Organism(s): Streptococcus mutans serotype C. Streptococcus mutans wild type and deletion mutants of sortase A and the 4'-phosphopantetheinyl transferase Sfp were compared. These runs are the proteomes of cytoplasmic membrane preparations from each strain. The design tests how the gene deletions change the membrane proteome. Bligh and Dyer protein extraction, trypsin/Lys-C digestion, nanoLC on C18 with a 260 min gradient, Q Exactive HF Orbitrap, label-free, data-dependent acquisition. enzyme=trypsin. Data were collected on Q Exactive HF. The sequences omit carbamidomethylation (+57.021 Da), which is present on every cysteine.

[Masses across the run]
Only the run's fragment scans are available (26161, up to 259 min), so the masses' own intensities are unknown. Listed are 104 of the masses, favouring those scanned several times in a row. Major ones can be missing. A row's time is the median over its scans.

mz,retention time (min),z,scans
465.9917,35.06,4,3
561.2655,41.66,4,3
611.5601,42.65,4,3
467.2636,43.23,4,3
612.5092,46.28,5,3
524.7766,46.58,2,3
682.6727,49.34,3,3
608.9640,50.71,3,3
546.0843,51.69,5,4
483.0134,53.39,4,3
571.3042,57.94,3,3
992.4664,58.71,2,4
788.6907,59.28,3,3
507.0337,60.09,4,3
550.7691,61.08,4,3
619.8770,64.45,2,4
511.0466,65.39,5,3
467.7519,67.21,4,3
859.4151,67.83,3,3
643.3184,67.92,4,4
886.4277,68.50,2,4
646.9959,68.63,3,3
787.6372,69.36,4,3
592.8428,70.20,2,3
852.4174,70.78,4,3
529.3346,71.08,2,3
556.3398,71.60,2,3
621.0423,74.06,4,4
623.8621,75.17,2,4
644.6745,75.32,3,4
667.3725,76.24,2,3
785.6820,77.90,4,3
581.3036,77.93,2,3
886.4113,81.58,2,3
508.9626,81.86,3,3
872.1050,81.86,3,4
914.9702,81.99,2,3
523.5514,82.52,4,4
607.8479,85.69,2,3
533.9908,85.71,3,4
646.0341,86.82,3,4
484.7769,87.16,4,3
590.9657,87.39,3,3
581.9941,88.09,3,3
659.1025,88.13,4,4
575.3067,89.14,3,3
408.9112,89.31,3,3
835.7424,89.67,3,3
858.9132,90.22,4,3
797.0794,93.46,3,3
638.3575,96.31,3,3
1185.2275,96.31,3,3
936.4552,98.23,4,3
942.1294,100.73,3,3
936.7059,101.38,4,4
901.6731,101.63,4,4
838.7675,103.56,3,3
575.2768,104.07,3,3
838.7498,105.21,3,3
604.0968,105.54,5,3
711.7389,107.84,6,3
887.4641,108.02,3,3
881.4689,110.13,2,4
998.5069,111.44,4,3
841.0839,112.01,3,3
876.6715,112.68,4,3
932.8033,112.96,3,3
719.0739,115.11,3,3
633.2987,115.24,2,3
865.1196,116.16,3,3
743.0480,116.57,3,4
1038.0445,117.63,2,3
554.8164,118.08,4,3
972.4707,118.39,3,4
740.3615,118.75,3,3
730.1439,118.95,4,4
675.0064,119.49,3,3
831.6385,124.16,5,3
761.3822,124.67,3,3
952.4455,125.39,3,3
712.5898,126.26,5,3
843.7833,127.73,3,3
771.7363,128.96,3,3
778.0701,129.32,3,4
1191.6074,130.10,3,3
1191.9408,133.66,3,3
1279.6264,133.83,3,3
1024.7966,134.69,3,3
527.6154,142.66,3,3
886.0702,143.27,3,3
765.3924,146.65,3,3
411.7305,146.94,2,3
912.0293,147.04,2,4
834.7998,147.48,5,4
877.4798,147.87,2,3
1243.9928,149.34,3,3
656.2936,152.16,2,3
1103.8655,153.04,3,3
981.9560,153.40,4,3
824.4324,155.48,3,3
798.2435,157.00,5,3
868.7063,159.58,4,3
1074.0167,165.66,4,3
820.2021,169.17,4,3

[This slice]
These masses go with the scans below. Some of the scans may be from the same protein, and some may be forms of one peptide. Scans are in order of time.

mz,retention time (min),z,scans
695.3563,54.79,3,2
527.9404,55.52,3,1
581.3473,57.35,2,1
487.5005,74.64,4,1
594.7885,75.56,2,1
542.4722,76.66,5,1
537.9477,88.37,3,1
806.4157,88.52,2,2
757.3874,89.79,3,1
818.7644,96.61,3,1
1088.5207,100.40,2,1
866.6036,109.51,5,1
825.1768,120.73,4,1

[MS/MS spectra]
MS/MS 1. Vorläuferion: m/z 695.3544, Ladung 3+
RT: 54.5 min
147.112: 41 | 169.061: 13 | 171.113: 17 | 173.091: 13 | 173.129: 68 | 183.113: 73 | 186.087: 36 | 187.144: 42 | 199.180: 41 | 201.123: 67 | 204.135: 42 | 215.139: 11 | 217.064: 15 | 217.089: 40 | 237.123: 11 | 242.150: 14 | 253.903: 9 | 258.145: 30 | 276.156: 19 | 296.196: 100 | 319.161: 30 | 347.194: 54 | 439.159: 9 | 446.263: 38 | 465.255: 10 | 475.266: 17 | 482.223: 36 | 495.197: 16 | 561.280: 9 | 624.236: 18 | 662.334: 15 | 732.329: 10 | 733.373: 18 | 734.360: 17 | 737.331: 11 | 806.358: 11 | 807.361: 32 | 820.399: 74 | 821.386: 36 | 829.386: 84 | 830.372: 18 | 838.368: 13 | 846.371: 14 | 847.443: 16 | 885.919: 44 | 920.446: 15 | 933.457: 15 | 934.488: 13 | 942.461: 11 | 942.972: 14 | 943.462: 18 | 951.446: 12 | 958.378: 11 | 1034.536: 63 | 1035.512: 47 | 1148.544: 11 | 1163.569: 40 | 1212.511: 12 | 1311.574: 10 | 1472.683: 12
Assignments: y1 = 147.112, internal IG = 171.113, internal AT = 173.091, a2 = 173.129, b2-H2O = 183.113, internal GQ = 186.087, internal TL-CO = 187.144, b2 = 201.123, internal TL = 215.139, y2-H2O = 258.145, y2 = 276.156, b3-H2O = 296.196, y3 = 347.194, internal DGHE = 439.159, y4 = 446.263, y5 = 561.280, y6 = 662.334, y7 = 733.373, y8 = 820.399, y16²⁺ = 829.386, y17²⁺ = 885.919, y18-H2O²⁺ = 933.457, y18²⁺ = 942.461, y10 = 1034.536, y11 = 1163.569, y14 = 1472.683
Sequence: VTLIGQDGHETISATDVAEK
Confidence: high

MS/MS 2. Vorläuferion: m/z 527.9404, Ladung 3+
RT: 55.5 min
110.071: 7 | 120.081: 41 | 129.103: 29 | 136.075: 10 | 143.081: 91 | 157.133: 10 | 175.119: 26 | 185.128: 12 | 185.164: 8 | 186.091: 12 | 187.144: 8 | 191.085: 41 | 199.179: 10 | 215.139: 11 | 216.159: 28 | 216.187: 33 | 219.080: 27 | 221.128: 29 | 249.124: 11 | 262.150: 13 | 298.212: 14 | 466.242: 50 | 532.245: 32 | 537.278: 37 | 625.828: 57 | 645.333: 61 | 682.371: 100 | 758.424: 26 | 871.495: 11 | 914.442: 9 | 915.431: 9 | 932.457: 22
Assignments: imm F = 120.081, y1 = 175.119, a2 = 191.085, b2 = 219.080, y2 = 262.150, y4 = 466.242, y5 = 537.278, y11²⁺ = 625.828, y12²⁺ = 682.371, b8-H2O = 914.442, b8-NH3 = 915.431, b8 = 932.457
Sequence: SMIVREESLAGFSR
Confidence: high
Likely co-fragmented peptide: LALIIGNEGR (2+, m/z 528.31): b2 = 185.128, b3 = 298.212, y5 = 532.245, y6 = 645.333, y8 = 871.495

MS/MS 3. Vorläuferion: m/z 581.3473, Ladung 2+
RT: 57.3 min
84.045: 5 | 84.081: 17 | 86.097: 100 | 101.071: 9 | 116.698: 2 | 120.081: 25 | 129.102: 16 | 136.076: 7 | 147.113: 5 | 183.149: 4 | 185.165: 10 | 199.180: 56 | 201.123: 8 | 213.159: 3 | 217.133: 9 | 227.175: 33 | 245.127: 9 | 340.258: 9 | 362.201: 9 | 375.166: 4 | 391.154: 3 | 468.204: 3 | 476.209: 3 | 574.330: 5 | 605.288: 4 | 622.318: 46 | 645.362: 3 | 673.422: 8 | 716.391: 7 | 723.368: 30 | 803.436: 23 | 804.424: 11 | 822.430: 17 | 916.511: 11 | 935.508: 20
Assignments: imm K-NH3 = 84.081, imm L/I = 86.097, y1-H2O = 129.102, imm Y = 136.076, y1 = 147.113, internal IV-CO = 185.165, a2 = 199.180, internal VT = 201.123, internal IV = 213.159, b2 = 227.175, b3 = 340.258, y3 = 362.201, internal PYN = 375.166, internal TPYN = 476.209, y5-NH3 = 605.288, y5 = 622.318, y6 = 723.368, y7-H2O = 804.424, y7 = 822.430, y8 = 935.508
Sequence: LIIVTPYNTK
Confidence: high

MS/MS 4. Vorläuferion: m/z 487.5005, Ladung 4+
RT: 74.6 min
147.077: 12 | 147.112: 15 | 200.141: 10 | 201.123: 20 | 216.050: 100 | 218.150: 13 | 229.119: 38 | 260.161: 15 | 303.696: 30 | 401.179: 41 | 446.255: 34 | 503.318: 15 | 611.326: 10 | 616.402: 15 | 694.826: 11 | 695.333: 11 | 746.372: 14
Assignments: y1 = 147.112, y2-H2O = 200.141, y2-NH3 = 201.123, y2 = 218.150, b3 = 401.179, y4 = 446.255, b5 = 611.326, b11²⁺ = 694.826, b11²⁺ iso1 = 695.333
Sequence: DERIPDVRDYELDLAK
Confidence: fairly high

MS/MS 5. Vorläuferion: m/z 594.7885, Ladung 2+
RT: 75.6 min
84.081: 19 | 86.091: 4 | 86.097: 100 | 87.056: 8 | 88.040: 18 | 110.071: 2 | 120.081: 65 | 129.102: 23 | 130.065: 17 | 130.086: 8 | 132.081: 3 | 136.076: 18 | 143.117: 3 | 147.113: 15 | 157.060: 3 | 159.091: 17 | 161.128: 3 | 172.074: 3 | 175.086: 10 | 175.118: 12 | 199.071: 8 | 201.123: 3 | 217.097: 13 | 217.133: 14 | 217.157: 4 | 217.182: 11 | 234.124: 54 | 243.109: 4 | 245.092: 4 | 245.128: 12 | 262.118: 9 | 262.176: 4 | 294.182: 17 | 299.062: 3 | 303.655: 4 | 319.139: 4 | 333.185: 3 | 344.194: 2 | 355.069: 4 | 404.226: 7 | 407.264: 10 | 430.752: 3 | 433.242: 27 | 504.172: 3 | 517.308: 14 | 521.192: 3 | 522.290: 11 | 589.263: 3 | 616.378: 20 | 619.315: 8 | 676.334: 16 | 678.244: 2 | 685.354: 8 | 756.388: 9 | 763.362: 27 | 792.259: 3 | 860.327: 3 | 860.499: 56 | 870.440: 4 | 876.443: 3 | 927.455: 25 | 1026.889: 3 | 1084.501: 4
Assignments: imm K-NH3 = 84.081, imm L/I = 86.097, a1 = 87.056, imm D = 88.040, imm F = 120.081, y1-H2O = 129.102, y1-NH3 = 130.086, imm Y = 136.076, y1 = 147.113, a2 = 234.124, internal GNA = 243.109, b2-NH3 = 245.092, b2 = 262.118, y2 = 294.182, b3 = 319.139, y3 = 407.264, y4 = 522.290, y5 = 685.354, y6 = 756.388, y7 = 870.440, y8 = 927.455
Sequence: NFGNAYDIFK
Confidence: high

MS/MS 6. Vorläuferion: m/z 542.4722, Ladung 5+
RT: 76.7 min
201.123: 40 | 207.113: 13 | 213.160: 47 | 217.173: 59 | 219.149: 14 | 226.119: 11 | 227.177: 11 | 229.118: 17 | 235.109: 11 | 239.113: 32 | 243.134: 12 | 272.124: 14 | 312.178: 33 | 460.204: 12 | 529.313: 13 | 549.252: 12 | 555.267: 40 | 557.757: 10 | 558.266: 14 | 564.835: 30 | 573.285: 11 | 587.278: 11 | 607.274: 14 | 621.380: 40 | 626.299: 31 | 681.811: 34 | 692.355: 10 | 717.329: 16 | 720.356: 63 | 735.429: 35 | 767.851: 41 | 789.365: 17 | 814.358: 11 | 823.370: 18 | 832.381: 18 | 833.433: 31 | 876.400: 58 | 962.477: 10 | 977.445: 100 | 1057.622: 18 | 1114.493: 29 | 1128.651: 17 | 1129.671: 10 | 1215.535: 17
Assignments: internal FS-CO = 207.113, b2 = 213.160, internal LL = 227.177, internal FS = 235.109, internal TH = 239.113, internal EL = 243.134, y2 = 312.178, internal SDKE = 460.204, y9-NH3²⁺ = 549.252, y4 = 555.267, y9²⁺ = 557.757, y5 = 626.299, y11²⁺ = 681.811, y12²⁺ = 717.329, y13²⁺ = 767.851, y6 = 789.365, y14-H2O²⁺ = 823.370, y14²⁺ = 832.381, y7 = 876.400, y8 = 977.445, y9 = 1114.493, y10 = 1215.535
Sequence: IVFSDKELLETAFTHTSYANEHR
Confidence: high

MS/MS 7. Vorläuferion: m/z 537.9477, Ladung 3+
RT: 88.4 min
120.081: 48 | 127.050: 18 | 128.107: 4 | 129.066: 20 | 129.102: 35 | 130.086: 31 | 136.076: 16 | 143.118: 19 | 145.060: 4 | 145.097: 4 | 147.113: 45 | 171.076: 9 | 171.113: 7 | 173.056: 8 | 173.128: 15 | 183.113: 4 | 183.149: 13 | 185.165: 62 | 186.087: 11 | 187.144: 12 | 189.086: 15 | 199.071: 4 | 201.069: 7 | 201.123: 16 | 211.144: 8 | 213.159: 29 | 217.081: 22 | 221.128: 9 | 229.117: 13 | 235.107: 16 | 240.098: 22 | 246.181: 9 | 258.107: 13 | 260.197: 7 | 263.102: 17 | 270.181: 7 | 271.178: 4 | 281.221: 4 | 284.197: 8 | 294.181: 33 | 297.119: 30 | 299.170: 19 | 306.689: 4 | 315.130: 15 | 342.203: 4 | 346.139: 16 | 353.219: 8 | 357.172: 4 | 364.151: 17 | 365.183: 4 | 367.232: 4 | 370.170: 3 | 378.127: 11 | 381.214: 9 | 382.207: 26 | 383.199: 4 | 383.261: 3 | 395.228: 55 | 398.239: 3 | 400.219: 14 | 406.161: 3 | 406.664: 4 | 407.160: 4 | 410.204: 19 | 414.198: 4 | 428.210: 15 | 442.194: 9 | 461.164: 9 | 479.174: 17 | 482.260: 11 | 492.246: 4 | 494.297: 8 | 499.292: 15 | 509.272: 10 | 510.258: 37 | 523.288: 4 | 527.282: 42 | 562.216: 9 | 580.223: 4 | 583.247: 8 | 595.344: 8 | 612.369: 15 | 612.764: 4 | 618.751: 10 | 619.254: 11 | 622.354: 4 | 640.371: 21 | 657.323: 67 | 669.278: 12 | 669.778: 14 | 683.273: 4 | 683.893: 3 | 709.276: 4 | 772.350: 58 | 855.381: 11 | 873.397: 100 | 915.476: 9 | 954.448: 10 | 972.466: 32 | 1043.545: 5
Assignments: imm F = 120.081, y1-H2O = 129.102, y1-NH3 = 130.086, internal GI-CO = 143.118, y1 = 147.113, internal GI = 171.113, internal VT-CO = 173.128, internal VT-H2O = 183.113, a2 = 185.165, internal QG = 186.087, internal TD-CO = 189.086, internal TD-H2O = 199.071, internal VT = 201.123, b2 = 213.159, internal TD = 217.081, internal VE = 229.117, internal DF-CO = 235.107, internal EQ-H2O = 240.098, internal EQ = 258.107, internal DF = 263.102, internal GIV = 270.181, y2 = 294.181, internal EQG-H2O = 297.119, internal QGI = 299.170, internal EQG = 315.130, b3 = 342.203, internal TDF-H2O = 346.139, internal TDF = 364.151, internal DFD = 378.127, y3 = 395.228, internal QGIV = 398.239, internal VEQG = 414.198, internal EQGI = 428.210, internal TDFD = 479.174, y4-H2O = 492.246, b5-H2O = 509.272, y4 = 510.258, b5 = 527.282, a6 = 612.369, b6-H2O = 622.354, b6 = 640.371, y5 = 657.323, y6 = 772.350, y7-H2O = 855.381, y7 = 873.397, y8-H2O = 954.448, y8 = 972.466
Sequence: LVEQGIVTDFDTFK
Confidence: high

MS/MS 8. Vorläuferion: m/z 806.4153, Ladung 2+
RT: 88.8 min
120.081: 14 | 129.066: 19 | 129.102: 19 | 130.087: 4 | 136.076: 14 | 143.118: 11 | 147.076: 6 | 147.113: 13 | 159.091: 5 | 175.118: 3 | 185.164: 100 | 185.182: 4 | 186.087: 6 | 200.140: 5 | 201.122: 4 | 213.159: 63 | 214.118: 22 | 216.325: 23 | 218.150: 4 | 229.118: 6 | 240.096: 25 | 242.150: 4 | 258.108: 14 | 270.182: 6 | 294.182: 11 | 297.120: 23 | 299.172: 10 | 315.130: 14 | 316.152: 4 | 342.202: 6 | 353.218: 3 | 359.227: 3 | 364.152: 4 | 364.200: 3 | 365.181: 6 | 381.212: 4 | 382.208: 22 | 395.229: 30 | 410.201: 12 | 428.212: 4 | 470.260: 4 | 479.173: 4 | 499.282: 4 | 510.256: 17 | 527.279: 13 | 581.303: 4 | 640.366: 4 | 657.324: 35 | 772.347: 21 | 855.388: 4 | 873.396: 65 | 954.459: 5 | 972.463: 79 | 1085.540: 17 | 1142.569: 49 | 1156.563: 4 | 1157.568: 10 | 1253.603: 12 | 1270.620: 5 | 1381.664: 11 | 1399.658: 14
The same neutral mass as scan 7, at another charge and at about the same time. The peaks in common include scan 7's y1, y2, y3, y4, y5, y6, y7 and y8.
Assignments: imm F = 120.081, y1-H2O = 129.102, y1-NH3 = 130.087, y1 = 147.113, a2 = 185.164, internal QG = 186.087, internal VT = 201.122, b2 = 213.159, internal VE = 229.118, internal EQ-H2O = 240.096, internal EQ = 258.108, internal GIV = 270.182, y2 = 294.182, internal EQG-H2O = 297.120, internal QGI = 299.172, internal EQG = 315.130, internal VTD = 316.152, b3 = 342.202, internal TDF = 364.152, y3 = 395.229, internal EQGI = 428.212, b4 = 470.260, internal TDFD = 479.173, y4 = 510.256, b5 = 527.279, b6 = 640.366, y5 = 657.324, y6 = 772.347, y7-H2O = 855.388, y7 = 873.396, y8-H2O = 954.459, y8 = 972.463, y9 = 1085.540, y10 = 1142.569, y11-NH3 = 1253.603, y11 = 1270.620, y12-H2O = 1381.664, y12 = 1399.658
Sequence: LVEQGIVTDFDTFK
Confidence: high

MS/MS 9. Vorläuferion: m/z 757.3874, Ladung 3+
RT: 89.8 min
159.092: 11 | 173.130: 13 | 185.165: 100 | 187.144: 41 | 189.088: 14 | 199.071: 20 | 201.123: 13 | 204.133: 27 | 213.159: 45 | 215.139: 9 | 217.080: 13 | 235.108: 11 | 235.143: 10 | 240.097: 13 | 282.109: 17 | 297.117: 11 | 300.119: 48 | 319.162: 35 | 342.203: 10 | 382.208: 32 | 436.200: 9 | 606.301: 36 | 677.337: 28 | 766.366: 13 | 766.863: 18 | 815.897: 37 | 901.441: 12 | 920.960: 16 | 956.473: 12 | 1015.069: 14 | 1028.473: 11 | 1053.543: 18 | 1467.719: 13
Against scan 7, the neutral mass is about 658.32 Da heavier. Shared peaks include scan 7's b2 and b3. Moved by the same mass: that scan's y3 to 1053.543 (y9 here).
Assignments: internal VT-CO = 173.130, a2 = 185.165, internal TD-CO = 189.088, internal TD-H2O = 199.071, internal VT = 201.123, b2 = 213.159, internal TD = 217.080, b3 = 342.203, y3 = 436.200, y5 = 606.301, y6 = 677.337, y13²⁺ = 766.366, y13²⁺ iso1 = 766.863, y14²⁺ = 815.897, y17-NH3²⁺ = 956.473, y9 = 1053.543, y13-CH4SO = 1467.719
Sequence: LVEQGIVTDFDTFKAGIM(+15.99)NR
Confidence: fairly high

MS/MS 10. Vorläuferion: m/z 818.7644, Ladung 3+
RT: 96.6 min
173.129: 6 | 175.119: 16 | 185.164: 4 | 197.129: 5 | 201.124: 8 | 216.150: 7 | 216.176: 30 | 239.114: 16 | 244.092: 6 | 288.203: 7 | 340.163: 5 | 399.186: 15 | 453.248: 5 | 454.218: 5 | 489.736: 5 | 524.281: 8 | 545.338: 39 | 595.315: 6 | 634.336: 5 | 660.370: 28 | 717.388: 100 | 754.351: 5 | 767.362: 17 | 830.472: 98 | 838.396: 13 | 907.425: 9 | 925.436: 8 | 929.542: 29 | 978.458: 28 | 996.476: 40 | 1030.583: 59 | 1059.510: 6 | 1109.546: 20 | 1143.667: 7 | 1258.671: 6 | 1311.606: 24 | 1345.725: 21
Assignments: internal IS-CO = 173.129, y1 = 175.119, internal IS = 201.124, b2 = 239.114, internal AGD = 244.092, y2 = 288.203, b3 = 340.163, b4 = 453.248, b10-H2O²⁺ = 454.218, b11-H2O²⁺ = 489.736, b5 = 524.281, y5 = 545.338, b6 = 595.315, b7-H2O = 634.336, y6 = 660.370, y7 = 717.388, b8 = 767.362, y8 = 830.472, b9 = 838.396, b10-H2O = 907.425, b10 = 925.436, y9 = 929.542, b11-H2O = 978.458, b11 = 996.476, y10 = 1030.583, b12 = 1109.546, y11 = 1143.667, b14 = 1311.606, y13 = 1345.725
Sequence: THTLAAGDASAISDITVIGDSVALR
Confidence: high

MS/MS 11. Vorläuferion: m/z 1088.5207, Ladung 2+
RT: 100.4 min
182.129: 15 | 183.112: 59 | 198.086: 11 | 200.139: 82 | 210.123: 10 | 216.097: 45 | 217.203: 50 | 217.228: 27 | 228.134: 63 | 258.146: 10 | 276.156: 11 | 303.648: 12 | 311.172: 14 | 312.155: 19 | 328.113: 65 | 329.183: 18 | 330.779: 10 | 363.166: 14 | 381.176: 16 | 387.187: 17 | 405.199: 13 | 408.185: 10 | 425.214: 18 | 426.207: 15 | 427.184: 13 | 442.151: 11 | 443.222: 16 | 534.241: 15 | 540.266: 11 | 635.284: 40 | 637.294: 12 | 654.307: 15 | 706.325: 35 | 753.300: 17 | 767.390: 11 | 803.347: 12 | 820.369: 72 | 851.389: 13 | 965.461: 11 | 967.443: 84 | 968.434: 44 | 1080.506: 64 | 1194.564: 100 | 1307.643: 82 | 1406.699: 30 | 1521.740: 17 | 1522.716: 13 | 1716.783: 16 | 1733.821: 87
Assignments: internal TN-H2O = 198.086, a2 = 200.139, b2-H2O = 210.123, internal TN = 216.097, b2 = 228.134, y2-H2O = 258.146, y2 = 276.156, b3-H2O = 311.172, b3-NH3 = 312.155, internal PDD = 328.113, b3 = 329.183, y3-H2O = 387.187, y3 = 405.199, b4-H2O = 425.214, internal PDDV = 427.184, b4 = 443.222, y4 = 534.241, internal PDDVI = 540.266, y5 = 635.284, b6-H2O = 637.294, internal PDDVIN = 654.307, y6 = 706.325, b7-NH3 = 753.300, y7-NH3 = 803.347, y7 = 820.369, b8-H2O = 851.389, b9-NH3 = 965.461, y8 = 967.443, y9 = 1080.506, y10 = 1194.564, y11 = 1307.643, y12 = 1406.699, y13 = 1521.740, y15-NH3 = 1716.783, y15 = 1733.821
Sequence: QVTNPDDVINLFNATEEEK
Confidence: high

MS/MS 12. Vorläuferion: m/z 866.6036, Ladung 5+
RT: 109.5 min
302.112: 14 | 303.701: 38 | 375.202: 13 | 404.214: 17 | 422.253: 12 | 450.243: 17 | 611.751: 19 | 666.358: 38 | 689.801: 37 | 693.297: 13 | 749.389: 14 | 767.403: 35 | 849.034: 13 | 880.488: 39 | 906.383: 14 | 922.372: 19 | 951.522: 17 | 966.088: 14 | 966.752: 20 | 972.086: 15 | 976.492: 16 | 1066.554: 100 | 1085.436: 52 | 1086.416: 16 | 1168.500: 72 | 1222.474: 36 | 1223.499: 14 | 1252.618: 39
Assignments: internal DW = 302.112, b6-H2O²⁺ = 375.202, y4 = 404.214, y11²⁺ = 611.751, b5 = 666.358, y13²⁺ = 689.801, y7 = 693.297, b6-H2O = 749.389, b6 = 767.403, b7 = 880.488, y9 = 922.372, b8 = 951.522, b9 = 1066.554, y10 = 1085.436, y21²⁺ = 1168.500, y11 = 1222.474, b10 = 1252.618
Sequence: KYQFVTIADWYQAAVAHPEIWTESDGVHYNDSSDEGAK isolated at M+1
Confidence: fairly high

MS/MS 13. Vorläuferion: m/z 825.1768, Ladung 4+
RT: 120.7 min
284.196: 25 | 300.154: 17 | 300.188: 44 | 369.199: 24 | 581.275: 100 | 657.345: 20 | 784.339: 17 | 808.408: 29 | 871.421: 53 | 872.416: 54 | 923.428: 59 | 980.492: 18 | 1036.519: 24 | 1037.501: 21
Assignments: internal VLA = 284.196, b3 = 300.188, y3 = 369.199, y5 = 581.275, y7 = 808.408, y8 = 923.428, y9 = 1036.519
Sequence: TVVLAVGVNSVEGYKDNIQQFIDNLPDGHR
Confidence: low

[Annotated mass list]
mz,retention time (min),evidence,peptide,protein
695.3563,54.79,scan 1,VTLIGQDGHETISATDVAEK,alr
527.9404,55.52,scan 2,SMIVREESLAGFSR,rnc
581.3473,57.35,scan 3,LIIVTPYNTK,Acetyltransferase (A0AAX1K1P1)
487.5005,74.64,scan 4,DERIPDVRDYELDLAK,Acetyltransferase (A0AAX1K1P1)
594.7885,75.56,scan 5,NFGNAYDIFK,Acetyltransferase (A0AAX1K1P1)
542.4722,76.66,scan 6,IVFSDKELLETAFTHTSYANEHR,rnc
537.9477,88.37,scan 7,LVEQGIVTDFDTFK,fxpC
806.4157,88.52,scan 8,LVEQGIVTDFDTFK,fxpC
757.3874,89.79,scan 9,LVEQGIVTDFDTFKAGIM(+15.99)NR,fxpC
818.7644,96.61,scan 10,THTLAAGDASAISDITVIGDSVALR,Acetyltransferase (A0AAX1K1P1)
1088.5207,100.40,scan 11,QVTNPDDVINLFNATEEEK,fxpC
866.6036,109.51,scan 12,KYQFVTIADWYQAAVAHPEIWTESDGVHYNDSSDEGAK isolated at M+1,Acetyltransferase (A0AAX1K1P1)
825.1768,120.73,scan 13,TVVLAVGVNSVEGYKDNIQQFIDNLPDGHR (uncertain),"Acetyltransferase (A0AAX1K1P1), if the peptide is right"

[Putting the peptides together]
- Scans 2 and 6: 2 peptides of Ribonuclease 3 (rnc, Q8DT66). These scans cover residues 14-36 and 79-92 of its 231 residues.
- Scans 3, 4, 5, 10 and 12: 5 peptides of Acetyltransferase (IGS65_007985, A0AAX1K1P1). These scans cover residues 414-438, 459-468 and 509-572 of its 596 residues. Scan 13 may belong here too.
- Scans 7, 8, 9 and 11: 3 peptides of IIABC fructose/xylitol-PTS (fxpC, Q8KWT9). These scans cover residues 32-51 and 135-153 of its 655 residues.